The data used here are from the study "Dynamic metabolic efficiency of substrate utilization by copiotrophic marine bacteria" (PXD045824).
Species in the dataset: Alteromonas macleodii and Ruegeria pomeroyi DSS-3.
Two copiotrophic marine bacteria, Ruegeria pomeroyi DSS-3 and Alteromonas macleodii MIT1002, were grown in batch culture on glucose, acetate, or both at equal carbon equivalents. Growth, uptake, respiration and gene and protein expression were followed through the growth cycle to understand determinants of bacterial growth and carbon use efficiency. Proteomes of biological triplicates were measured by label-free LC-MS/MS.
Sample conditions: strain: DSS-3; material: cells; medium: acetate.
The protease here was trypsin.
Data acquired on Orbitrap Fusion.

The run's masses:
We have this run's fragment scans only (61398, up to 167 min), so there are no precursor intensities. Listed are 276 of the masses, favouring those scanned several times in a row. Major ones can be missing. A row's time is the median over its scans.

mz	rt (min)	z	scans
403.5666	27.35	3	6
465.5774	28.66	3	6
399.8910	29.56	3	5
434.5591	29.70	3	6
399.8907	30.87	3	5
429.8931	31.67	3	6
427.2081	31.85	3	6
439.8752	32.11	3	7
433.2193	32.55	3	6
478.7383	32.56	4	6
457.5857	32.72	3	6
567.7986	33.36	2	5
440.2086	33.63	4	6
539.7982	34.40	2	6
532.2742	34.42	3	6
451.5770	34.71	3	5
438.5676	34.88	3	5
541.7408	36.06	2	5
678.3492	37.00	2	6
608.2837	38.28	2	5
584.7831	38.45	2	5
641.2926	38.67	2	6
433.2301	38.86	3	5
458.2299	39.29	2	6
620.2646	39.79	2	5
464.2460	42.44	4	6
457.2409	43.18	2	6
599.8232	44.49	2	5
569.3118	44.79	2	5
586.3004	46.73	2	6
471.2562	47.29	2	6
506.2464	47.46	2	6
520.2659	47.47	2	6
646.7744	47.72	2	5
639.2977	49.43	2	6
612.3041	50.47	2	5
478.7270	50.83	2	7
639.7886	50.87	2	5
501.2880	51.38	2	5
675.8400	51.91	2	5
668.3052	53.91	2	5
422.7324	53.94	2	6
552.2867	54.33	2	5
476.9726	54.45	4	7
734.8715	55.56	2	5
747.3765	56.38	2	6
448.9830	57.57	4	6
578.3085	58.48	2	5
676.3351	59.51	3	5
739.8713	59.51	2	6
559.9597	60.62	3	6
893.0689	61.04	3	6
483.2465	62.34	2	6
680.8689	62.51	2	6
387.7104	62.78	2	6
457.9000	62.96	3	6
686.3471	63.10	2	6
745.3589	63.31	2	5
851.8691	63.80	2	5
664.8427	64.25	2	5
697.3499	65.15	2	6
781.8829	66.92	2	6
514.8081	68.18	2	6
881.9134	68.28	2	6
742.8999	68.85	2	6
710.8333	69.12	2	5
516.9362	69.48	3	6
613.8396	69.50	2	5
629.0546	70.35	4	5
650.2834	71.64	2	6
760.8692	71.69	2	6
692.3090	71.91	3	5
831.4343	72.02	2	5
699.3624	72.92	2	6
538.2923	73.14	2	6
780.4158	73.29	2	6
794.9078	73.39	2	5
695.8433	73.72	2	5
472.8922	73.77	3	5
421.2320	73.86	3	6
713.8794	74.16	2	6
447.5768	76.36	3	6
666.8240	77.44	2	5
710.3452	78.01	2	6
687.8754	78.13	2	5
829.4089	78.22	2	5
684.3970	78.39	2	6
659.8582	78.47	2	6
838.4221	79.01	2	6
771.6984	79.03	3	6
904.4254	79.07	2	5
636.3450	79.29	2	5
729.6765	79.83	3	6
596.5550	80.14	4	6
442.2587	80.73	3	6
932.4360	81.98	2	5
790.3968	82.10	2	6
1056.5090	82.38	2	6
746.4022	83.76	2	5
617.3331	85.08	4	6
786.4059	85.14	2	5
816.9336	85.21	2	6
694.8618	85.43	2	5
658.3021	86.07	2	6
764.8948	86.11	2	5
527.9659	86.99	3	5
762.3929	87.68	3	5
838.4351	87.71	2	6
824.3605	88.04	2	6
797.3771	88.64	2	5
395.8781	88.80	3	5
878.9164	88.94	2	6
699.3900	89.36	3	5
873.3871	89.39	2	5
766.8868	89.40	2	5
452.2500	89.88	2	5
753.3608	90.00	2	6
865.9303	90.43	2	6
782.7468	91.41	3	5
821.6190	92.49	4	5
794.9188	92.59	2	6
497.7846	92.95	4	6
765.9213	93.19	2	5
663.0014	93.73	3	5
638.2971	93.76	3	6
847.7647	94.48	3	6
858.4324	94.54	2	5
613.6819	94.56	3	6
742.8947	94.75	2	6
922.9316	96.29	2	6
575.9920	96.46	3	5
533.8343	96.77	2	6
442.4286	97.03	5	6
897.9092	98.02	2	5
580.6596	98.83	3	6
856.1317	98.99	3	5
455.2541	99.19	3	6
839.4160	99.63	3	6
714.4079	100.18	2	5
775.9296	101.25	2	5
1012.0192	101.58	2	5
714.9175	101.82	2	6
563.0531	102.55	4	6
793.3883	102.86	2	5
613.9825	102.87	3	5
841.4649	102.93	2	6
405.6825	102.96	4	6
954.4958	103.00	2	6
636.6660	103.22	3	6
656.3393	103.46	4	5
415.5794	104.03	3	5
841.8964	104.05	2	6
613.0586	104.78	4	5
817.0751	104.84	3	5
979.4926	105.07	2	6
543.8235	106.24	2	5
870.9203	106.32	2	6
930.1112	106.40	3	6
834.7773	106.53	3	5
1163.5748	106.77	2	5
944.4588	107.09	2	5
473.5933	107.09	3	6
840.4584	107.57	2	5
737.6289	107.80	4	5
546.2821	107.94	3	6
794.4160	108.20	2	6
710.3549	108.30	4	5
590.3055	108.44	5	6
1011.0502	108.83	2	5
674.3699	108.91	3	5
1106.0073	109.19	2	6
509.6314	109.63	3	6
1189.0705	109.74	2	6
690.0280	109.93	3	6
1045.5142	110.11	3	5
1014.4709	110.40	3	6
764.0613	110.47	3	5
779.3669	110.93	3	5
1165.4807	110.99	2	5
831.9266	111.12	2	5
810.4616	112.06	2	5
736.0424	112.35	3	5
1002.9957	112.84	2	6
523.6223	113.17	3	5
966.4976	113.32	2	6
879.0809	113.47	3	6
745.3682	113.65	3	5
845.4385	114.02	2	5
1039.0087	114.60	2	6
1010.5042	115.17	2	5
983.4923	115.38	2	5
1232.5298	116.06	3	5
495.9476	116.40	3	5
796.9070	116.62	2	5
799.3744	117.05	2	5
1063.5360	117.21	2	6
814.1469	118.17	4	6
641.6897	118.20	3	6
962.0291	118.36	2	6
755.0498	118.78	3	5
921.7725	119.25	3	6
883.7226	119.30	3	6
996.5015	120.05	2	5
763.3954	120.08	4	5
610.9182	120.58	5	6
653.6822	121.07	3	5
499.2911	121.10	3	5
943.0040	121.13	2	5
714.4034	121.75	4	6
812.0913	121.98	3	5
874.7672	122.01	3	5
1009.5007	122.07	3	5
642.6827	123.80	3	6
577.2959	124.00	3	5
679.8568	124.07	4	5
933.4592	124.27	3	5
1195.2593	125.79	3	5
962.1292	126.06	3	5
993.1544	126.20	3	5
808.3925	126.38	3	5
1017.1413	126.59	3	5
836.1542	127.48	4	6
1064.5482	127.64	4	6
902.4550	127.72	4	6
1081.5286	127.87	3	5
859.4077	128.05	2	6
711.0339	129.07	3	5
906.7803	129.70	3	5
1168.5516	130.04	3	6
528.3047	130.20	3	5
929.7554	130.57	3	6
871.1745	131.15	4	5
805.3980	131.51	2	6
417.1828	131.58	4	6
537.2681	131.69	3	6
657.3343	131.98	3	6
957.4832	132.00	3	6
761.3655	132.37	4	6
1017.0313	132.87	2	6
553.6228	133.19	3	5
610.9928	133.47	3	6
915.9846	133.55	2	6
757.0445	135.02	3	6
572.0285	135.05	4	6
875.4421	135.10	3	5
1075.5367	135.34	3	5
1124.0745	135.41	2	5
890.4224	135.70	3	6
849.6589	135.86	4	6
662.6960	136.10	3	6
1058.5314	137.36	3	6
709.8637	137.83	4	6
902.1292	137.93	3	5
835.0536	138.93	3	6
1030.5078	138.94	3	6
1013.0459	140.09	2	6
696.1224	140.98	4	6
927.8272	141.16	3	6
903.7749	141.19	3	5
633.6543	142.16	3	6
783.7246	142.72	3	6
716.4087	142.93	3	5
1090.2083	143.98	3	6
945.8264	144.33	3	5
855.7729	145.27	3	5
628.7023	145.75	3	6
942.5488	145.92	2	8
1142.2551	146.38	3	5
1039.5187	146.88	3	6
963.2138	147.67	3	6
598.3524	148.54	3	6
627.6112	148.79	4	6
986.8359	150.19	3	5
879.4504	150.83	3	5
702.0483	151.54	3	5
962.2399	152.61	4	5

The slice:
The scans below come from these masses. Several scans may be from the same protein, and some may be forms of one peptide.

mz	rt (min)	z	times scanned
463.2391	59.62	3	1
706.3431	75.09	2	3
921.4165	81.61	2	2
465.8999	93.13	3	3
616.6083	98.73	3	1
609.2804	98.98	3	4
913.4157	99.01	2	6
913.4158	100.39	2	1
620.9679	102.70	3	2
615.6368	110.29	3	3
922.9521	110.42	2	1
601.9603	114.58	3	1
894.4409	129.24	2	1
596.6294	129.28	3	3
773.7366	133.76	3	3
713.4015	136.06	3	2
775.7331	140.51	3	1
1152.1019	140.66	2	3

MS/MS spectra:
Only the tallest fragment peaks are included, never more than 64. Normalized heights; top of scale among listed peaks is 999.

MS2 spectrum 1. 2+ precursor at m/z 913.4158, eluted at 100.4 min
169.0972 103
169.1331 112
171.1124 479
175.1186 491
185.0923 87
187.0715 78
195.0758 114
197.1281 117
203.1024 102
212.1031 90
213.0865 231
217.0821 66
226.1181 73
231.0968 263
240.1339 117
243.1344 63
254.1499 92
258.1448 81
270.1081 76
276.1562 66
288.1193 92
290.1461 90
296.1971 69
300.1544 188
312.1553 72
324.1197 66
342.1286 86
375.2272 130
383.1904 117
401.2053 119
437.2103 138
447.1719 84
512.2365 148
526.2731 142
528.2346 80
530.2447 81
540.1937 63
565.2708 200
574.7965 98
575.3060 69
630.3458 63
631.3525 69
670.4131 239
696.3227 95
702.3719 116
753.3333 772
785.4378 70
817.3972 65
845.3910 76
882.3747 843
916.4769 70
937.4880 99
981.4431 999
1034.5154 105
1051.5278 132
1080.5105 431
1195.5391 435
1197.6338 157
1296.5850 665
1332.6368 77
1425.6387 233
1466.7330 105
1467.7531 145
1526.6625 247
Proposed peptides: {"GLETETDVVEGMQFDR": 0.99}
Fragment ions: {"981.4431": "y8", "882.3747": "y7", "753.3333": "y6", "1296.5850": "y11", "175.1186": "y1", "171.1124": "b2", "1195.5391": "y10", "1080.5105": "y9", "231.0968": "ET internal", "1526.6625": "y13", "1425.6387": "y12", "213.0865": "ET-H2O internal", "565.2708": "y4", "300.1544": "b3", "512.2365": "b5-H2O", "437.2103": "y3", "401.2053": "b4", "383.1904": "b4-H2O", "203.1024": "ET-CO internal", "290.1461": "y2", "447.1719": "TETD internal", "530.2447": "b5", "187.0715": "EG internal", "845.3910": "b8", "217.0821": "TD internal", "817.3972": "a8", "243.1344": "LE internal"}

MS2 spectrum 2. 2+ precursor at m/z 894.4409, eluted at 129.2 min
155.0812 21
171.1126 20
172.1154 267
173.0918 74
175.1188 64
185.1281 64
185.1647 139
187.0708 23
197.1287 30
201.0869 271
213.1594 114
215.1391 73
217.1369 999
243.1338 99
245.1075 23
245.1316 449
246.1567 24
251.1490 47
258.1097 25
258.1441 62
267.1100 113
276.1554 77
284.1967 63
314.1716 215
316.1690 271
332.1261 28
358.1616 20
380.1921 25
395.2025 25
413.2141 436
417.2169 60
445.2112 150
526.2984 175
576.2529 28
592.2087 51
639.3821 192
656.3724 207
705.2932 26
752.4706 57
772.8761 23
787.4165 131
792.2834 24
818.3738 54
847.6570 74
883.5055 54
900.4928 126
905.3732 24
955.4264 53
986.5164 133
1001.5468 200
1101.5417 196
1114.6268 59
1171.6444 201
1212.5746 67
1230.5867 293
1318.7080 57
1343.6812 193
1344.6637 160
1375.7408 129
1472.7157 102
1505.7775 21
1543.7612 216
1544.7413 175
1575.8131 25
Proposed peptides: {"MIAELEDCMILLHEK": 0.99}
Fragment ions: {"217.1369": "a2", "245.1316": "b2", "413.2141": "y3", "1230.5867": "y10", "316.1690": "b3", "201.0869": "AE internal", "1543.7612": "y13", "314.1716": "IAE internal", "1101.5417": "y9", "1343.6812": "y11", "639.3821": "y5", "526.2984": "y4", "445.2112": "b4", "986.5164": "y8", "267.1100": "HE internal", "1472.7157": "y12", "243.1338": "EL internal", "276.1554": "y2", "173.0918": "AE-CO internal", "215.1391": "EL-CO internal", "1212.5746": "y10-H2O", "185.1281": "IA internal", "258.1441": "y2-H2O", "417.2169": "a4", "752.4706": "y6", "883.5055": "y7", "251.1490": "LH internal", "395.2025": "y3-H2O", "380.1921": "LHE internal", "905.3732": "b8", "358.1616": "LED internal"}

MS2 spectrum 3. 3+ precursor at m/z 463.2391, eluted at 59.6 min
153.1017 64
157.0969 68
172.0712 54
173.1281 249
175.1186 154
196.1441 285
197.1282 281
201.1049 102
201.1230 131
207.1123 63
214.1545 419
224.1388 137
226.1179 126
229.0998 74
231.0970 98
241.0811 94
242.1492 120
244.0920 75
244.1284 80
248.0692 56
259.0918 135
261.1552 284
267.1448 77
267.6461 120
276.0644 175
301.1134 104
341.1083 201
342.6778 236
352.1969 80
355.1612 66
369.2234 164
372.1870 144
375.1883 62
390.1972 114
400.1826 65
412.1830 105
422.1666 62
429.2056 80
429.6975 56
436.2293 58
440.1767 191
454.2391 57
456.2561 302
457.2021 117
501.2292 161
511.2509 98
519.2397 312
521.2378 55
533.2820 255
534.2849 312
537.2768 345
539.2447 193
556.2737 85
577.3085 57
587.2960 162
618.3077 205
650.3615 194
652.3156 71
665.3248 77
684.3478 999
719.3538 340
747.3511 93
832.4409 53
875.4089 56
Proposed peptides: {"VGNEGVITVEENK": 0.99}
Fragment ions: {"719.3538": "y6", "519.2397": "y4", "261.1552": "y2", "618.3077": "y5", "539.2447": "b6-NH3", "440.1767": "b5-NH3", "501.2292": "y4-H2O", "372.1870": "y3-H2O", "457.2021": "b5", "390.1972": "y3", "301.1134": "GNE internal", "556.2737": "b6", "244.1284": "y2-NH3", "429.2056": "a5", "157.0969": "b2", "400.1826": "b4", "832.4409": "y7"}
Likely also present: QLPMSPPR (2+, m/z 463.25): y1 175.1186, b2 242.1492, y3 369.2234, y4 456.2561, y5 587.2960, y6 684.3478

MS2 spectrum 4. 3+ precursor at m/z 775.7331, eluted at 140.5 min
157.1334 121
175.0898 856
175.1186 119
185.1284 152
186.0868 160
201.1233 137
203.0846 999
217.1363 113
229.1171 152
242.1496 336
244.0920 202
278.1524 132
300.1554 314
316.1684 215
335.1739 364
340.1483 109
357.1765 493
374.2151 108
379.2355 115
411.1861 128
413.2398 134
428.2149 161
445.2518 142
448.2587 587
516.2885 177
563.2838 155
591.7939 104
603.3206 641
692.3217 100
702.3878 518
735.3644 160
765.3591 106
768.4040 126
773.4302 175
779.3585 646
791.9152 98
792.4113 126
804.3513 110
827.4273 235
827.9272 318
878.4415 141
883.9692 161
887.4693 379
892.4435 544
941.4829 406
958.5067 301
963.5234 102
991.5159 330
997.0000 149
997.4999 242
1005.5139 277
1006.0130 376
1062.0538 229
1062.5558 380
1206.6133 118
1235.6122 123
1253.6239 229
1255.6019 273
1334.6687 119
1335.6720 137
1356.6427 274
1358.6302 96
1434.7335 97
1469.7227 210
Proposed peptides: unknown

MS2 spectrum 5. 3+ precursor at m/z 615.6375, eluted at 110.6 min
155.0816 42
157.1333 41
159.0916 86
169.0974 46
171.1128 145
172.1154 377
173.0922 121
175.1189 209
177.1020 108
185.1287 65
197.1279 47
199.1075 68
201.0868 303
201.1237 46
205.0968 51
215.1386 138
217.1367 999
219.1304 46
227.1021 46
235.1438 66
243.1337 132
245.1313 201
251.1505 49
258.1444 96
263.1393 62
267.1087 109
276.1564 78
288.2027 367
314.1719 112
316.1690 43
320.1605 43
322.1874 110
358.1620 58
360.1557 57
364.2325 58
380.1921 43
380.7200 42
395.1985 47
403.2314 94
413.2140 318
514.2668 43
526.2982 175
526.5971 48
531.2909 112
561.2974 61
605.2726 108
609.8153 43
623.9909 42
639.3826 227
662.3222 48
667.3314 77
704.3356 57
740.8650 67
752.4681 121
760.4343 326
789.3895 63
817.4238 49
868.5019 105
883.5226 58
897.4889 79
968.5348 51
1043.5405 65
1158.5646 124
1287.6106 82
Compared with scan 2, this peptide measures about 57.02 Da heavier. Recurring here: scan 2's b2, b3, y2, y3, y4, y5 and y6. Moved by the same mass: that scan's y8 to 1043.5405, y9 to 1158.5646, y10 to 1287.6106.
Proposed peptides: {"MIAELEDC[Carbamidomethyl]MILLHEK": 0.99}
Fragment ions: {"217.1367": "a2", "413.2140": "y3", "639.3826": "y5", "245.1313": "b2", "526.2982": "y4", "1158.5646": "y9", "752.4681": "y6", "314.1719": "IAE internal", "258.1444": "y2-H2O", "1287.6106": "y10", "276.1564": "y2", "1043.5405": "y8", "358.1620": "LED internal", "364.2325": "LLH internal", "395.1985": "y3-H2O", "380.1921": "LHE internal", "316.1690": "b3"}

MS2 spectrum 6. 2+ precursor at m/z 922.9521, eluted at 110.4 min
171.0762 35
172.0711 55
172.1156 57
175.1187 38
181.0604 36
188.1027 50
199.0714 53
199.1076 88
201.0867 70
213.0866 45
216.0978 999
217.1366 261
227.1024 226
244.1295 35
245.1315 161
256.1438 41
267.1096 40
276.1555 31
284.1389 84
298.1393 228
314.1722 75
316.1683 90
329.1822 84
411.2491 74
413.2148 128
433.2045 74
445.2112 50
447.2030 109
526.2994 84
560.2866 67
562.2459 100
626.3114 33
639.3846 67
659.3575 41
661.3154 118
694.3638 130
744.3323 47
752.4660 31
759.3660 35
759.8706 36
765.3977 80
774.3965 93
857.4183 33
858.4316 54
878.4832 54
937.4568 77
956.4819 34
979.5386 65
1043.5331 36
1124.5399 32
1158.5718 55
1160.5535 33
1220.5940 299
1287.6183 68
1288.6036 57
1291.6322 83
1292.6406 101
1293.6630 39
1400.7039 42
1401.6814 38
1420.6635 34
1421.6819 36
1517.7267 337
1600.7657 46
Same neutral mass as scan 5, at another charge and at about the same time. Shared peaks include scan 5's y2, y3, y4, y5, y6, y8, y9 and y10.
Proposed peptides: {"MIAELEDC[Carbamidomethyl]MILLHEK": 0.99}
Fragment ions: {"217.1366": "a2", "245.1315": "b2", "413.2148": "y3", "316.1683": "b3", "526.2994": "y4", "1287.6183": "y10", "639.3846": "y5", "1158.5718": "y9", "445.2112": "b4", "1600.7657": "y13", "1400.7039": "y11", "1043.5331": "y8", "857.4183": "y14(2+)", "752.4660": "y6", "276.1555": "y2"}
Likely also present: TNIPEAPWYIVEGNDK (2+, m/z 923.45): b2 216.0978, b3 329.1822, y4 433.2045, y5 562.2459, b6 626.3114, y6 661.3154, y7 774.3965, y8 937.4568, y10 1220.5940, y11 1291.6322, y13 1517.7267

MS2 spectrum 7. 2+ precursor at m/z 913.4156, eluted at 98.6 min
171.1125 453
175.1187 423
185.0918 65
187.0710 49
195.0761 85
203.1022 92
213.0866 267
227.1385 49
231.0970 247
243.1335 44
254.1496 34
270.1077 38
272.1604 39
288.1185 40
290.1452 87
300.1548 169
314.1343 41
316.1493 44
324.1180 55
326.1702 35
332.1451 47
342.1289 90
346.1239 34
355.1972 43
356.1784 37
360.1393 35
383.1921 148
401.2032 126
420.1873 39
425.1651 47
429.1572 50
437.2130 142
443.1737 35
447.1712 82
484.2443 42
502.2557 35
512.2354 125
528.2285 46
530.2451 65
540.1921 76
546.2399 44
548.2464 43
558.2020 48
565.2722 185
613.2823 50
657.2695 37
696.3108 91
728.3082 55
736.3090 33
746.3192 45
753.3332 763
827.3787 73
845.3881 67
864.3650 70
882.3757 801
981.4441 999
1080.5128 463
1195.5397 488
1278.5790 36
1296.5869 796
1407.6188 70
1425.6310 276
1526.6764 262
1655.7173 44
Same precursor as scan 1, but 2 min earlier. Shared peaks include scan 1's y6, y7, y8, y9, y10, y11, y12 and y13.
Proposed peptides: {"GLETETDVVEGMQFDR": 0.99}
Fragment ions: {"981.4441": "y8", "882.3757": "y7", "1296.5869": "y11", "753.3332": "y6", "1195.5397": "y10", "1080.5128": "y9", "171.1125": "b2", "175.1187": "y1", "1425.6310": "y12", "213.0866": "ET-H2O internal", "1526.6764": "y13", "231.0970": "ET internal", "565.2722": "y4", "300.1548": "b3", "383.1921": "b4-H2O", "437.2130": "y3", "401.2032": "b4", "512.2354": "b5-H2O", "203.1022": "ET-CO internal", "696.3108": "y5", "342.1289": "ETE-H2O internal", "290.1452": "y2", "447.1712": "TETD internal", "827.3787": "b8-H2O", "1407.6188": "y12-H2O", "864.3650": "y7-H2O", "845.3881": "b8", "530.2451": "b5", "728.3082": "b7-H2O", "613.2823": "b6-H2O", "187.0710": "EG internal", "332.1451": "TET internal", "746.3192": "b7", "243.1335": "LE internal", "316.1493": "TDV internal", "1655.7173": "y14", "548.2464": "y4-NH3", "314.1343": "TET-H2O internal", "420.1873": "y3-NH3", "272.1604": "a3", "1278.5790": "y11-H2O", "360.1393": "ETE internal", "346.1239": "ETD internal", "736.3090": "y6-NH3"}

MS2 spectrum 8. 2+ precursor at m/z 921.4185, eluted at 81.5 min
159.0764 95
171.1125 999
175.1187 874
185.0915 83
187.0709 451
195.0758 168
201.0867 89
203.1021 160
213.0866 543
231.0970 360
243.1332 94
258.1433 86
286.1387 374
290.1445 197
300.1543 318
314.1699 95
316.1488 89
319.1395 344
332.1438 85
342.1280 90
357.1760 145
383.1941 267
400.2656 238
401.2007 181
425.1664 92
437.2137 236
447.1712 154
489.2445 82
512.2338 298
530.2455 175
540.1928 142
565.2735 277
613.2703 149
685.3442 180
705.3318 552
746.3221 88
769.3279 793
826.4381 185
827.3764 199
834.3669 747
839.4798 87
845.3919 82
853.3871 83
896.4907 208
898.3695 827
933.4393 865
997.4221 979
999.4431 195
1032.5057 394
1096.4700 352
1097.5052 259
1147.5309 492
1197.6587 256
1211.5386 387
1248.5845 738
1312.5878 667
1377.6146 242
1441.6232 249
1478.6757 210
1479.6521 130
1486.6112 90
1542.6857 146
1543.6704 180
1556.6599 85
Compared with scan 1, the neutral mass is about 16.01 Da heavier. Shared peaks include scan 1's b3, b4, b5, b8, y1, y2, y3 and y4. Moved by the same mass: scan 1's y6 to 769.3279, y7 to 898.3695, y10 to 1211.5386, y11 to 1312.5878, y12 to 1441.6232.
Proposed peptides: {"GLETETDVVEGM[Oxidation]QFDR": 0.90}
Fragment ions: {"171.1125": "b2", "175.1187": "y1", "933.4393": "y8-CH4SO", "898.3695": "y7", "769.3279": "y6", "1248.5845": "y11-CH4SO", "1312.5878": "y11", "705.3318": "y6-CH4SO", "213.0866": "ET-H2O internal", "1147.5309": "y10-CH4SO", "187.0709": "EG internal", "1032.5057": "y9-CH4SO", "1211.5386": "y10", "286.1387": "VEG internal", "231.0970": "ET internal", "300.1543": "b3", "512.2338": "b5-H2O", "565.2735": "y4", "383.1941": "b4-H2O", "1441.6232": "y12", "437.2137": "y3", "1478.6757": "y13-CH4SO", "827.3764": "b8-H2O", "290.1445": "y2", "401.2007": "b4", "530.2455": "b5", "203.1021": "ET-CO internal", "447.1712": "TETD internal", "1542.6857": "y13", "159.0764": "EG-CO internal", "314.1699": "DVV internal", "243.1332": "LE internal", "316.1488": "TDV internal", "746.3221": "b7", "332.1438": "TET internal", "845.3919": "b8"}

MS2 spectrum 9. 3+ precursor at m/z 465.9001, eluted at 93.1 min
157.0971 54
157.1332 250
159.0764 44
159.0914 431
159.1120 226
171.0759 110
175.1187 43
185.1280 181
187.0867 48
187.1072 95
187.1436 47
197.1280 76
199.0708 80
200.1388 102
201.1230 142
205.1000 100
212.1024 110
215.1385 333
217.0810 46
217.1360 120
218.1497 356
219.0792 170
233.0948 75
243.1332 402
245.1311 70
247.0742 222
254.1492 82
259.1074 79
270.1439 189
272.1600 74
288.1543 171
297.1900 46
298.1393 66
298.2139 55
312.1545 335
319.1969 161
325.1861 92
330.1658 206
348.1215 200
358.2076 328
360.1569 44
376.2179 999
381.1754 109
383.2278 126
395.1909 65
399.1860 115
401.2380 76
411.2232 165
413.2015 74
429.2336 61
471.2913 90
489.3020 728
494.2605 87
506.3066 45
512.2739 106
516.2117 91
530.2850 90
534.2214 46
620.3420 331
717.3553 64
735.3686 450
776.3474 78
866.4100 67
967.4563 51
Proposed peptides: {"LESVTMDMLGTAK": 0.99}
Fragment ions: {"376.2179": "y4", "489.3020": "y5", "735.3686": "y7", "243.1332": "b2", "218.1497": "y2", "312.1545": "b3-H2O", "215.1385": "a2", "620.3420": "y6", "358.2076": "y4-H2O", "159.1120": "SV-CO internal", "247.0742": "MD internal", "330.1658": "b3", "348.1215": "TMD internal", "270.1439": "SVT-H2O internal", "288.1543": "SVT internal", "219.0792": "MD-CO internal", "411.2232": "b4-H2O", "319.1969": "y3", "201.1230": "y2-NH3", "217.1360": "ML-CO internal", "512.2739": "b5-H2O", "200.1388": "y2-H2O", "205.1000": "TM-CO internal", "187.1072": "SV internal", "471.2913": "y5-H2O", "530.2850": "b5", "254.1492": "LGT-H2O internal", "199.0708": "ES-H2O internal", "776.3474": "b7", "401.2380": "a4", "233.0948": "TM internal", "272.1600": "LGT internal", "245.1311": "ML internal", "866.4100": "y8", "717.3553": "y7-H2O", "429.2336": "b4", "967.4563": "y9", "217.0810": "ES internal", "159.0764": "GT internal", "360.1569": "DML internal"}

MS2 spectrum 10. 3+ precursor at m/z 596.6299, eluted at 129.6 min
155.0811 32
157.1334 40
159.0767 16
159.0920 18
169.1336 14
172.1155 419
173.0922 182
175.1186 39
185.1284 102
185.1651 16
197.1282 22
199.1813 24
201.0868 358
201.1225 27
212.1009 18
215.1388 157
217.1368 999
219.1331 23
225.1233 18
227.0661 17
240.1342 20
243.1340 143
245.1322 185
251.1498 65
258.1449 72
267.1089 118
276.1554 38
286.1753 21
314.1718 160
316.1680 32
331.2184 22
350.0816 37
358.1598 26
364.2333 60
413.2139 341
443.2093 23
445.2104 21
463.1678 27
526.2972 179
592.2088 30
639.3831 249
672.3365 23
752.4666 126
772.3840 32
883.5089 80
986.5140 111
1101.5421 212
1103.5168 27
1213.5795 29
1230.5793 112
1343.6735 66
Same neutral mass as scan 2, at another charge and at about the same time. Shared peaks include scan 2's y4, y5, y6, y7, y8, y9, y10 and y11.
Proposed peptides: {"MIAELEDCMILLHEK": 0.99}
Fragment ions: {"217.1368": "a2", "201.0868": "AE internal", "413.2139": "y3", "639.3831": "y5", "1101.5421": "y9", "245.1322": "b2", "173.0922": "AE-CO internal", "526.2972": "y4", "314.1718": "IAE internal", "215.1388": "EL-CO internal", "243.1340": "EL internal", "752.4666": "y6", "267.1089": "HE internal", "1230.5793": "y10", "986.5140": "y8", "185.1284": "IA internal", "883.5089": "y7", "258.1449": "y2-H2O", "1343.6735": "y11", "251.1498": "LH internal", "364.2333": "LLH internal", "157.1334": "IA-CO internal", "276.1554": "y2", "350.0816": "DCM internal", "316.1680": "b3", "772.3840": "y13(2+)", "463.1678": "DCMI internal", "358.1598": "LED internal", "672.3365": "y11(2+)", "445.2104": "b4", "225.1233": "EL-H2O internal"}

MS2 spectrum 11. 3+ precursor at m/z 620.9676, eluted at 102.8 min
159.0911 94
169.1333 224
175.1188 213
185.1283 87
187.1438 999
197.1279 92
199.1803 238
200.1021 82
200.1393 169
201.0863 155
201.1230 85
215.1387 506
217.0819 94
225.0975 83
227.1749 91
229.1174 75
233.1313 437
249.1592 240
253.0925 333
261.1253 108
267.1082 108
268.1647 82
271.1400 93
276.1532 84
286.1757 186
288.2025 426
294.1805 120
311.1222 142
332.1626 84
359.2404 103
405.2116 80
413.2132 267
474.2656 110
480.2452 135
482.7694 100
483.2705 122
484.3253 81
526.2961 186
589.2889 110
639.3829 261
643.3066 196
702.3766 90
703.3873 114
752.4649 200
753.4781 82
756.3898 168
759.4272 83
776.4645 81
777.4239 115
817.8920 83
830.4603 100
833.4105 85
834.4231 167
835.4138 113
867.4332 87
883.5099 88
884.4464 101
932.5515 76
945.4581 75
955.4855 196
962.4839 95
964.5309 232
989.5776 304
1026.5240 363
Compared with scan 5, this peptide measures about 15.99 Da heavier. The peaks in common include scan 5's y2, y3, y4, y5 and y6. Moved by the same mass: scan 5's b2 to 261.1253, b3 to 332.1626.
Proposed peptides: {"M[Oxidation]IAELEDC[Carbamidomethyl]MILLHEK": 0.99}
Fragment ions: {"233.1313": "a2", "413.2132": "y3", "639.3829": "y5", "752.4649": "y6", "526.2961": "y4", "261.1253": "b2", "197.1279": "b2-CH4SO", "883.5099": "y7", "332.1626": "b3", "276.1532": "y2", "268.1647": "b3-CH4SO"}

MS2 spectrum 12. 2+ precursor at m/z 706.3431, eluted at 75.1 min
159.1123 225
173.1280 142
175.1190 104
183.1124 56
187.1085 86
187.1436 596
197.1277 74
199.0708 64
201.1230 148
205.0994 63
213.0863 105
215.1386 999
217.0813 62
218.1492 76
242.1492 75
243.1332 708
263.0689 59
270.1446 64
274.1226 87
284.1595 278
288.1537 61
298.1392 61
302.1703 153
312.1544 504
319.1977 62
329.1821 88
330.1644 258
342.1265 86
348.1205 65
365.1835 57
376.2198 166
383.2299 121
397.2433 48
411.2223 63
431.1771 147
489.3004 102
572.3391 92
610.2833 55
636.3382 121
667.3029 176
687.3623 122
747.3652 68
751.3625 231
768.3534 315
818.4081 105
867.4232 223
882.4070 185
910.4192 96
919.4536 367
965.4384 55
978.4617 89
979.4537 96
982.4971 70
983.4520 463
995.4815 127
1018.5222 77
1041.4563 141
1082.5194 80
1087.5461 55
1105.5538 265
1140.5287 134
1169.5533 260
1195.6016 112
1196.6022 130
Compared with scan 9, this peptide measures about 15.99 Da heavier. Shared peaks include scan 9's b2, b3, y2, y3, y4 and y5. Moved by the same mass: that scan's y6 to 636.3382, y7 to 751.3625, y8 to 882.4070, y9 to 983.4520.
Proposed peptides: {"LESVTMDM[Oxidation]LGTAK": 0.99}
Fragment ions: {"215.1386": "a2", "243.1332": "b2", "312.1544": "b3-H2O", "983.4520": "y9", "919.4536": "y9-CH4SO", "1105.5538": "y11-CH4SO", "1169.5533": "y11", "330.1644": "b3", "751.3625": "y7", "159.1123": "SV-CO internal", "882.4070": "y8", "376.2198": "y4", "302.1703": "a3", "201.1230": "y2-NH3", "687.3623": "y7-CH4SO", "636.3382": "y6", "818.4081": "y8-CH4SO", "489.3004": "y5", "572.3391": "y6-CH4SO", "187.1085": "SV internal", "1082.5194": "y10", "1018.5222": "y10-CH4SO", "218.1492": "y2", "348.1205": "TMD internal", "199.0708": "ES-H2O internal", "270.1446": "SVT-H2O internal", "411.2223": "b4-H2O", "217.0813": "ES internal", "319.1977": "y3", "288.1537": "SVT internal", "263.0689": "DM[Oxidation] internal", "965.4384": "y9-H2O"}
Likely also present: TLSLQVTGGSTSMK (2+, m/z 705.37): y3 365.1835, y6 610.2833, y7 667.3029, y8 768.3534, y9 867.4232, y10 995.4815, y12 1195.6016

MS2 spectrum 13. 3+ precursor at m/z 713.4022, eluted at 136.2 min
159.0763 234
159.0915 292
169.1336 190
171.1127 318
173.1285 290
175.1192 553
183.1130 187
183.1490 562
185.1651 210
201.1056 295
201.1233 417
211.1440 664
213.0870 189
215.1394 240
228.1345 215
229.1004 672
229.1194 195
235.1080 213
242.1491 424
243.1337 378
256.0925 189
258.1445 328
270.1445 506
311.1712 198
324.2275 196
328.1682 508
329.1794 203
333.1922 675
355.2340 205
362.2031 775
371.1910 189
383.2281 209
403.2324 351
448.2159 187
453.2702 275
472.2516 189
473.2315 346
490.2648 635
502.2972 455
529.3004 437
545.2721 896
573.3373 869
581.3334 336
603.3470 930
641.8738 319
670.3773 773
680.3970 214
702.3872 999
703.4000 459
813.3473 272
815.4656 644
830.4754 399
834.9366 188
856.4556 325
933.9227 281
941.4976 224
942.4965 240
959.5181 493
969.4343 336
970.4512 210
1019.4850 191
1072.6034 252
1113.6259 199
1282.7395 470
Proposed peptides: {"LSSLQPMVPLLEQVIQSQK": 0.99}
Fragment ions: {"603.3470": "y5", "362.2031": "y3", "490.2648": "y4", "328.1682": "PMV internal", "270.1445": "b3-H2O", "959.5181": "y8", "1282.7395": "y11", "529.3004": "b5", "201.1233": "b2", "830.4754": "y7", "473.2315": "y4-NH3", "581.3334": "PLLEQ internal", "258.1445": "y2-NH3", "856.4556": "b8", "641.8738": "y11(2+)", "173.1285": "a2", "453.2702": "PLLE internal", "1072.6034": "y9", "942.4965": "y8-NH3", "680.3970": "PLLEQV internal", "383.2281": "b4-H2O", "324.2275": "PLL internal", "472.2516": "y4-H2O", "371.1910": "LEQ internal", "183.1130": "b2-H2O"}

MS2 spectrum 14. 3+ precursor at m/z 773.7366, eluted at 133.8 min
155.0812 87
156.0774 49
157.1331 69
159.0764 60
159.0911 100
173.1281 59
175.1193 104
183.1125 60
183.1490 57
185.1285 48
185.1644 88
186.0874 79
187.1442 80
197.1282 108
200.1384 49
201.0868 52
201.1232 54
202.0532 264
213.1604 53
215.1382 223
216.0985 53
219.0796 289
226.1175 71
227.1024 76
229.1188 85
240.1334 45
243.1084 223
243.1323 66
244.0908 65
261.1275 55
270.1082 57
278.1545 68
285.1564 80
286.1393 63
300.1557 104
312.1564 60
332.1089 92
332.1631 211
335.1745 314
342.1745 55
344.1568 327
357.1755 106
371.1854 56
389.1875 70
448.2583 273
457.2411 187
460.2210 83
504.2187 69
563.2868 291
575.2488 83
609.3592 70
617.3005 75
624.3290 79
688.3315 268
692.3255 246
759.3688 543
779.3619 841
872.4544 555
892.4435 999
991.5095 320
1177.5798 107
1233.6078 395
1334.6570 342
Proposed peptides: {"AM[Oxidation]LQDIAILTGGQVISEDLGMK": 0.99}
Fragment ions: {"892.4435": "y8", "779.3619": "y7", "872.4544": "b8", "759.3688": "b7", "1233.6078": "y12", "1334.6570": "y13", "344.1568": "TGGQ internal", "991.5095": "y9", "335.1745": "y3", "563.2868": "y5", "219.0796": "b2", "448.2583": "y4", "688.3315": "b6", "692.3255": "y6", "215.1382": "LT internal", "243.1084": "GGQ internal", "332.1631": "b3", "197.1282": "LT-H2O internal", "357.1755": "LQD internal", "300.1557": "DIA internal", "332.1089": "SED internal", "185.1644": "VI-CO internal", "155.0812": "b2-CH4SO", "229.1188": "DI internal", "575.2488": "b5", "460.2210": "b4", "285.1564": "GQV internal", "187.1442": "LT-CO internal", "186.0874": "GQ internal", "389.1875": "M[Oxidation]LQ internal", "157.1331": "IA-CO internal", "278.1545": "y2", "244.0908": "QD internal", "286.1393": "DLG internal", "159.0764": "TG internal", "183.1125": "IS-H2O internal", "173.1281": "IS-CO internal", "342.1745": "GGQV internal", "261.1275": "y2-NH3", "201.1232": "IS internal", "216.0985": "TGG internal", "213.1604": "VI internal", "185.1285": "IA internal"}

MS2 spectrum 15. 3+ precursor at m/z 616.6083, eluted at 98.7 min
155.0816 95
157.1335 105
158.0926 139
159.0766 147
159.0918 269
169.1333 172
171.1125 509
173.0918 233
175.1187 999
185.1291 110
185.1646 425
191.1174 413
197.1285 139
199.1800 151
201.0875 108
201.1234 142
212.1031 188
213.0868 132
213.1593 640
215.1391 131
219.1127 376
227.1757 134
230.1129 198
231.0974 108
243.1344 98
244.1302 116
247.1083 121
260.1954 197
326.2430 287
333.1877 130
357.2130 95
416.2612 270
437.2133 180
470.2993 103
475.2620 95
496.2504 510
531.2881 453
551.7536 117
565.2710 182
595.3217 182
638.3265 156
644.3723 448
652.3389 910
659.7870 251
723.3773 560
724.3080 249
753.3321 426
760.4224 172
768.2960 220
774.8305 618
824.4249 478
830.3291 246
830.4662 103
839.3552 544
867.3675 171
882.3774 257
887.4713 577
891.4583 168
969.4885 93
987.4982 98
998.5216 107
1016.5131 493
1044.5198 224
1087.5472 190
Relative to scan 1, the neutral mass is about 21.99 Da heavier. The peaks in common include scan 1's b2, y1, y3, y4, y6 and y7. Moved by the same mass: scan 1's b8 to 867.3675.
Proposed peptides: {"GLETETDVVEGMQFDR + a sodium ion in place of a proton (+21.982 Da) (site open)": 0.90}
Fragment ions: {"175.1187": "y1", "774.8305": "y13(2+)", "839.3552": "y14(2+)", "171.1125": "b2", "753.3321": "y6", "219.1127": "y3(2+)", "882.3774": "y7", "659.7870": "y11(2+)", "724.3080": "y12(2+)", "768.2960": "b7", "565.2710": "y4", "437.2133": "y3", "867.3675": "b8", "158.0926": "y1-NH3"}

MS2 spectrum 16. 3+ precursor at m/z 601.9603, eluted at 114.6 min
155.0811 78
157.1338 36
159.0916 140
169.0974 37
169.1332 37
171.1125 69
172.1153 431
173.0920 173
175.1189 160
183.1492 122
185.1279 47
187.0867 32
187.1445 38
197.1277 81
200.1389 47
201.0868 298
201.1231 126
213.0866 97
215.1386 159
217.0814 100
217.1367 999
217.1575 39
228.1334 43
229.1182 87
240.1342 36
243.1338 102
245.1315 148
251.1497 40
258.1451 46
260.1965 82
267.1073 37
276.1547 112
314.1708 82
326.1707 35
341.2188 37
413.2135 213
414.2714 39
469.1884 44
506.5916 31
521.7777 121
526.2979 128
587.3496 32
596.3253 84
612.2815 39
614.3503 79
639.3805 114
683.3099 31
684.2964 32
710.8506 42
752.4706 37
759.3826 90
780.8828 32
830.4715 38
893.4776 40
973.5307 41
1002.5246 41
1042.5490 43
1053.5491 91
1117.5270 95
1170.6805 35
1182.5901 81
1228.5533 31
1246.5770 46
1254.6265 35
Against scan 11, the neutral mass is about 57.02 Da lighter. The peaks in common include that scan's y2, y3, y4, y5 and y6.
Proposed peptides: {"MIAELEDCM[Oxidation]ILLHEK": 0.99}
Fragment ions: {"217.1367": "a2", "413.2135": "y3", "245.1315": "b2", "526.2979": "y4", "639.3805": "y5", "276.1547": "y2", "1117.5270": "y9", "314.1708": "IAE internal", "258.1451": "y2-H2O", "1246.5770": "y10", "752.4706": "y6"}

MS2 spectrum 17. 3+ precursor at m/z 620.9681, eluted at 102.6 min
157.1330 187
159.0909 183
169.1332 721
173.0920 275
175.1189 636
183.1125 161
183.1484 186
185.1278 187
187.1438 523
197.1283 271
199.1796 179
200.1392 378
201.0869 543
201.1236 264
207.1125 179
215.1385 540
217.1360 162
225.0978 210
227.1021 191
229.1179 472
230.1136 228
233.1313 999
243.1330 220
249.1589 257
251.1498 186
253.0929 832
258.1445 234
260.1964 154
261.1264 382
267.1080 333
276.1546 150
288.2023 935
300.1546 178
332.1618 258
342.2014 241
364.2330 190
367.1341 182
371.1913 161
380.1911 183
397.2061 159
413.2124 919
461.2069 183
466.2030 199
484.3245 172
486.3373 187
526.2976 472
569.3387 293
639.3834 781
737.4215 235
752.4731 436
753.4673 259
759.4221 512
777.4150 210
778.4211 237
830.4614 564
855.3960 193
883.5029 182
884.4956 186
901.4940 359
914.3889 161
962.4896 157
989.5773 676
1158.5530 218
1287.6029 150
The same precursor as scan 11 and at about the same time. The peaks in common include scan 11's b2, b3, y2, y3, y4, y5, y6 and y7.
Proposed peptides: {"M[Oxidation]IAELEDC[Carbamidomethyl]MILLHEK": 0.99}
Fragment ions: {"233.1313": "a2", "413.2124": "y3", "639.3834": "y5", "526.2976": "y4", "752.4731": "y6", "261.1264": "b2", "197.1283": "b2-CH4SO", "332.1618": "b3", "258.1445": "y2-H2O", "1158.5530": "y9", "364.2330": "LLH internal", "461.2069": "b4", "380.1911": "LHE internal", "883.5029": "y7", "207.1125": "y3(2+)", "914.3889": "b8-CH4SO", "397.2061": "b4-CH4SO", "276.1546": "y2", "1287.6029": "y10"}

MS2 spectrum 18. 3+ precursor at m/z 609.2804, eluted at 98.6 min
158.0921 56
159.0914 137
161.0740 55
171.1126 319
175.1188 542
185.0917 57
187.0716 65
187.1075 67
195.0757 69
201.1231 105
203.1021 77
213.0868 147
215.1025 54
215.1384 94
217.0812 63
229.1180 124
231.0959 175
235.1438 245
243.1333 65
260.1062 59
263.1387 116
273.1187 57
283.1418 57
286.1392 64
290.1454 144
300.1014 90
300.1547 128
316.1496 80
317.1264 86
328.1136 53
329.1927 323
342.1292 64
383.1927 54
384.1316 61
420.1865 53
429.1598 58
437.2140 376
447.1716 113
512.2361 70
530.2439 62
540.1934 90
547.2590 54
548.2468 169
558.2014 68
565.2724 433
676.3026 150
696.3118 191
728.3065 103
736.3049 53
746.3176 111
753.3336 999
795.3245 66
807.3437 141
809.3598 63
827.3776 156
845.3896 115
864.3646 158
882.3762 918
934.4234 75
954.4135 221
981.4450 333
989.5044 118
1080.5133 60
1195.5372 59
Same neutral mass as scan 1, at another charge, but 2 min earlier. Shared peaks include that scan's y2, y3, y4, y6, y7, y8, y9 and y10.
Proposed peptides: {"GLETETDVVEGMQFDR": 0.99}
Fragment ions: {"753.3336": "y6", "882.3762": "y7", "175.1188": "y1", "565.2724": "y4", "437.2140": "y3", "981.4450": "y8", "171.1126": "b2", "696.3118": "y5", "231.0959": "ET internal", "548.2468": "y4-NH3", "864.3646": "y7-H2O", "827.3776": "b8-H2O", "213.0868": "ET-H2O internal", "290.1454": "y2", "300.1547": "b3", "229.1180": "VE internal", "845.3896": "b8", "447.1716": "TETD internal", "746.3176": "b7", "201.1231": "VE-CO internal", "728.3065": "b7-H2O", "215.1384": "LE-CO internal", "317.1264": "GMQ internal", "316.1496": "TDV internal", "203.1021": "ET-CO internal", "512.2361": "b5-H2O", "187.1075": "DV-CO internal", "243.1333": "LE internal", "187.0716": "EG internal", "286.1392": "VEG internal", "217.0812": "TD internal", "530.2439": "b5", "1080.5133": "y9", "260.1062": "MQ internal", "1195.5372": "y10", "273.1187": "y2-NH3", "283.1418": "y4(2+)", "158.0921": "y1-NH3", "547.2590": "y4-H2O", "215.1025": "DV internal", "383.1927": "b4-H2O", "736.3049": "y6-NH3", "420.1865": "y3-NH3"}

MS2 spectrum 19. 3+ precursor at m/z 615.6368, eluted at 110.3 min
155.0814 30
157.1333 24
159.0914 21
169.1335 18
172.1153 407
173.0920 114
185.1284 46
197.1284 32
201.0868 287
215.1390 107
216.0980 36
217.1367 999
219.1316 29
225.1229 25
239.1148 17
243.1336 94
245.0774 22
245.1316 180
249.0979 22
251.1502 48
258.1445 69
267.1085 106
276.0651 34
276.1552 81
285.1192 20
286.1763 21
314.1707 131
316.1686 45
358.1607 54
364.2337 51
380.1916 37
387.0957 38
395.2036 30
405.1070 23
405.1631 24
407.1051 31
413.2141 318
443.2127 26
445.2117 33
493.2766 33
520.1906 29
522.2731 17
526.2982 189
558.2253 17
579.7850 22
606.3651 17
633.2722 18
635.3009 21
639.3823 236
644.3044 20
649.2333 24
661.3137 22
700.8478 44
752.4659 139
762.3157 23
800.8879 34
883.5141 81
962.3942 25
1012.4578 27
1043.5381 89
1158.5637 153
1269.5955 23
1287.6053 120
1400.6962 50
Same neutral mass as scan 6, in a different charge state and at about the same time. Recurring here: that scan's y3, y4, y5, y6, y8, y9, y10 and y11.
Proposed peptides: {"MIAELEDC[Carbamidomethyl]MILLHEK": 0.99}
Fragment ions: {"217.1367": "a2", "413.2141": "y3", "201.0868": "AE internal", "639.3823": "y5", "526.2982": "y4", "245.1316": "b2", "1158.5637": "y9", "752.4659": "y6", "314.1707": "IAE internal", "1287.6053": "y10", "173.0920": "AE-CO internal", "215.1390": "EL-CO internal", "267.1085": "HE internal", "243.1336": "EL internal", "1043.5381": "y8", "883.5141": "y7", "276.1552": "y2", "258.1445": "y2-H2O", "358.1607": "LED internal", "364.2337": "LLH internal", "1400.6962": "y11", "251.1502": "LH internal", "185.1284": "IA internal", "316.1686": "b3", "700.8478": "y11(2+)", "387.0957": "EDC[Carbamidomethyl]-H2O internal", "380.1916": "LHE internal", "800.8879": "y13(2+)", "276.0651": "DC[Carbamidomethyl] internal", "493.2766": "LLHE internal", "445.2117": "b4", "407.1051": "DC[Carbamidomethyl]M internal", "395.2036": "y3-H2O", "520.1906": "DC[Carbamidomethyl]MI internal", "443.2127": "AELE internal", "225.1229": "EL-H2O internal", "962.3942": "b8", "405.1631": "C[Carbamidomethyl]MI internal", "157.1333": "IA-CO internal", "1269.5955": "y10-H2O", "405.1070": "EDC[Carbamidomethyl] internal", "245.0774": "ED internal", "579.7850": "y9(2+)", "249.0979": "HE-H2O internal", "635.3009": "y10-H2O(2+)", "644.3044": "y10(2+)", "239.1148": "HE-CO internal", "522.2731": "y8(2+)"}

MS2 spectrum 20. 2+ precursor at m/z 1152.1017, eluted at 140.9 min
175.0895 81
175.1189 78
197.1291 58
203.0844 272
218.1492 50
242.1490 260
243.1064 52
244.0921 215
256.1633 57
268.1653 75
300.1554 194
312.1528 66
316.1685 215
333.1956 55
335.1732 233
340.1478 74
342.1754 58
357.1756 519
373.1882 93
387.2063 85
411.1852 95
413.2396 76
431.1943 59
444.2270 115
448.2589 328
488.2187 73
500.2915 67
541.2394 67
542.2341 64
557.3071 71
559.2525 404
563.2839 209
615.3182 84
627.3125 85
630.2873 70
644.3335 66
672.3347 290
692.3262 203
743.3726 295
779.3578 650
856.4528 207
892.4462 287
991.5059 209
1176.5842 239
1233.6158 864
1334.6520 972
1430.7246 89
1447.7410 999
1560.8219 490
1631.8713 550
Against scan 14, this peptide measures about 16.00 Da lighter. The peaks in common include that scan's y4, y5, y6, y7, y8, y9, y12 and y13. Shifted by that mass: that scan's b2 to 203.0844, b3 to 316.1685, b4 to 444.2270, b5 to 559.2525, b6 to 672.3347.
Proposed peptides: {"AMLQDIAILTGGQVISEDLGMK": 0.99}
Fragment ions: {"1447.7410": "y14", "1334.6520": "y13", "1233.6158": "y12", "779.3578": "y7", "1631.8713": "y16", "357.1756": "LQD internal", "1560.8219": "y15", "559.2525": "b5", "448.2589": "y4", "743.3726": "b7", "672.3347": "b6", "892.4462": "y8", "203.0844": "b2", "242.1490": "LQ internal", "1176.5842": "y11", "335.1732": "y3", "316.1685": "b3", "244.0921": "QD internal", "991.5059": "y9", "563.2839": "y5", "856.4528": "b8", "692.3262": "y6", "300.1554": "DIA internal", "444.2270": "b4", "373.1882": "MLQ internal", "1430.7246": "y14-NH3", "175.0895": "a2", "413.2396": "DIAI internal", "488.2187": "MLQD internal", "541.2394": "b5-H2O", "542.2341": "b5-NH3", "342.1754": "GGQV internal", "243.1064": "GGQ internal"}

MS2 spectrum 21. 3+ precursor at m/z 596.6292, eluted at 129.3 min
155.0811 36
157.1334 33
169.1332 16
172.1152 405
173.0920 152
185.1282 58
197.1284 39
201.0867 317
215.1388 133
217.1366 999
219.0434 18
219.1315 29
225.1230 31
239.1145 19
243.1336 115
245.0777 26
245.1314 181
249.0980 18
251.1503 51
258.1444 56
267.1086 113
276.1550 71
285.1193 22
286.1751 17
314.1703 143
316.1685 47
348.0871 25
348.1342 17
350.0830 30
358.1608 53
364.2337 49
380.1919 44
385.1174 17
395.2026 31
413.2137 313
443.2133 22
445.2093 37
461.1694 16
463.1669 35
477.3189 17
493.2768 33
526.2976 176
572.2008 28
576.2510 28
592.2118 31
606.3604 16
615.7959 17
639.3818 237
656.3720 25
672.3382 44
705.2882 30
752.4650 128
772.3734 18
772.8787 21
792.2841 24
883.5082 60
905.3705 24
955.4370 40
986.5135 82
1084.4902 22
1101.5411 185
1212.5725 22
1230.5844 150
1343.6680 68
Same neutral mass as scan 2, in a different charge state and at about the same time. The peaks in common include that scan's y4, y5, y6, y7, y8, y9, y10 and y11.
Proposed peptides: {"MIAELEDCMILLHEK": 0.99}
Fragment ions: {"217.1366": "a2", "201.0867": "AE internal", "413.2137": "y3", "639.3818": "y5", "1101.5411": "y9", "245.1314": "b2", "526.2976": "y4", "173.0920": "AE-CO internal", "1230.5844": "y10", "314.1703": "IAE internal", "215.1388": "EL-CO internal", "752.4650": "y6", "243.1336": "EL internal", "267.1086": "HE internal", "986.5135": "y8", "276.1550": "y2", "1343.6680": "y11", "883.5082": "y7", "185.1282": "IA internal", "258.1444": "y2-H2O", "358.1608": "LED internal", "251.1503": "LH internal", "364.2337": "LLH internal", "316.1685": "b3", "380.1919": "LHE internal", "672.3382": "y11(2+)", "445.2093": "b4", "463.1669": "DCMI internal", "493.2768": "LLHE internal", "157.1334": "IA-CO internal", "395.2026": "y3-H2O", "225.1230": "EL-H2O internal", "350.0830": "DCM internal", "245.0777": "ED internal", "348.0871": "EDC internal", "905.3705": "b8", "1212.5725": "y10-H2O", "443.2133": "AELE internal", "772.8787": "y13(2+) iso1", "239.1145": "HE-CO internal", "249.0980": "HE-H2O internal", "772.3734": "y13(2+)", "219.0434": "DC internal", "477.3189": "ILLH internal", "615.7959": "y10(2+)", "461.1694": "LEDC internal"}

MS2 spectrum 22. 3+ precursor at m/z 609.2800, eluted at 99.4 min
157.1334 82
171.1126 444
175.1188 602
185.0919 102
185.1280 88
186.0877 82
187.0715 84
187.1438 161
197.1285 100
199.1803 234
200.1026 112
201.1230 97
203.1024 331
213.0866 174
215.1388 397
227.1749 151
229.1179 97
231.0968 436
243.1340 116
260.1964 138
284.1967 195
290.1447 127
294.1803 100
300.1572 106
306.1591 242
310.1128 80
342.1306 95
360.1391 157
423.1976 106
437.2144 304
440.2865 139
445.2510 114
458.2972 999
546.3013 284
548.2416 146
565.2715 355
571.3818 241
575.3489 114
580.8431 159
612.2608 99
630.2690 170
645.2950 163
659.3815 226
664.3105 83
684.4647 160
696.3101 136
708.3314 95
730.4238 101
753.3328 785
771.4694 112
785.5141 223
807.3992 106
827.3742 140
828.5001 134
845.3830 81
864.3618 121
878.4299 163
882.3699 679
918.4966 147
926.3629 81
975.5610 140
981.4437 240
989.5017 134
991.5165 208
Same neutral mass as scan 1, at another charge. Shared peaks include scan 1's b8, y1, y2, y3, y4, y6, y7 and y8.
Proposed peptides: {"GLETETDVVEGMQFDR": 0.99}
Fragment ions: {"753.3328": "y6", "882.3699": "y7", "175.1188": "y1", "171.1126": "b2", "565.2715": "y4", "437.2144": "y3", "981.4437": "y8", "548.2416": "y4-NH3", "827.3742": "b8-H2O", "696.3101": "y5", "290.1447": "y2", "864.3618": "y7-H2O", "300.1572": "b3", "845.3830": "b8"}
Likely also present: TEEAQALGGGQTLIPTLK (3+, m/z 609.67): b2 231.0968, y2 260.1964, b3 360.1391, y4 458.2972, y5 571.3818, b6 630.2690, y6 684.4647, y7 785.5141

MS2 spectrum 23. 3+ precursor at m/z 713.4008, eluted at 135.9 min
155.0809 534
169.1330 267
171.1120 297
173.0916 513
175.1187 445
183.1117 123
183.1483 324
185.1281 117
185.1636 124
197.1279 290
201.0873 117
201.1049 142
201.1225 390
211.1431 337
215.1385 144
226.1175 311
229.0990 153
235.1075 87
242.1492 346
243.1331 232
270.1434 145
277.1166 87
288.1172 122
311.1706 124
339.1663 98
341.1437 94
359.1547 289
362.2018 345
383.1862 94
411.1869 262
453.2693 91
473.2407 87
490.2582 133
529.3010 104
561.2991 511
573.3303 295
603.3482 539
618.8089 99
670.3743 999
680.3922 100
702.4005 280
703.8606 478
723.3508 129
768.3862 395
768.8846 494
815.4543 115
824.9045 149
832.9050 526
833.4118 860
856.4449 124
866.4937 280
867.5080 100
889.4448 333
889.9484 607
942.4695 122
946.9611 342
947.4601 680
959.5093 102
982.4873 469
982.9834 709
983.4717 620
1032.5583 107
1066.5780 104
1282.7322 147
Same precursor as scan 13 and at about the same time. Recurring here: scan 13's b2, b5, b8, y3, y4, y5, y8 and y11.
Proposed peptides: {"LSSLQPMVPLLEQVIQSQK": 0.99}
Fragment ions: {"603.3482": "y5", "173.0916": "y3-NH3(2+)", "201.1225": "b2", "362.2018": "y3", "702.4005": "y6", "1282.7322": "y11", "270.1434": "b3-H2O", "490.2582": "y4", "856.4449": "b8", "183.1117": "b2-H2O", "942.4695": "y8-NH3", "1066.5780": "b10", "529.3010": "b5", "959.5093": "y8", "473.2407": "y4-NH3"}

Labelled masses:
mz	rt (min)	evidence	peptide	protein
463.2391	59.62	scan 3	VGNEGVITVEENK	groEL
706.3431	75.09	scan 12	LESVTMDM[Oxidation]LGTAK	groEL
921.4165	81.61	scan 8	GLETETDVVEGM[Oxidation]QFDR	groEL
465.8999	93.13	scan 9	LESVTMDMLGTAK	groEL
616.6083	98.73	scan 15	GLETETDVVEGMQFDR + a sodium ion in place of a proton (+21.982 Da) (site open)	groEL
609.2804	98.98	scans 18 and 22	GLETETDVVEGMQFDR	groEL
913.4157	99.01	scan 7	GLETETDVVEGMQFDR	groEL
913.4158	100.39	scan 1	GLETETDVVEGMQFDR	groEL
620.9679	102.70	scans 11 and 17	M[Oxidation]IAELEDC[Carbamidomethyl]MILLHEK	groEL
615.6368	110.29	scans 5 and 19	MIAELEDC[Carbamidomethyl]MILLHEK	groEL
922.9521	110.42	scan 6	MIAELEDC[Carbamidomethyl]MILLHEK	groEL
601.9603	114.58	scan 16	MIAELEDCM[Oxidation]ILLHEK	groEL
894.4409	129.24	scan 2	MIAELEDCMILLHEK	groEL
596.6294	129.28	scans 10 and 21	MIAELEDCMILLHEK	groEL
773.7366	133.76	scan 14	AM[Oxidation]LQDIAILTGGQVISEDLGMK	groEL
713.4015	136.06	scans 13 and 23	LSSLQPMVPLLEQVIQSQK	groEL
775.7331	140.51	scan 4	not assigned	-
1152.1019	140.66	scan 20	AMLQDIAILTGGQVISEDLGMK	groEL

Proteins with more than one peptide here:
- Scans 1, 2, 3, 5, 6, 7, 8, 9, 10, 11, 12, 13, 14, 15, 16, 17, 18, 19, 20, 21, 22 and 23: 6 peptides of Chaperonin GroEL (groEL, Q5LV15). These scans cover residues 169-197, 211-225, 227-245 and 287-321 of its 546 residues.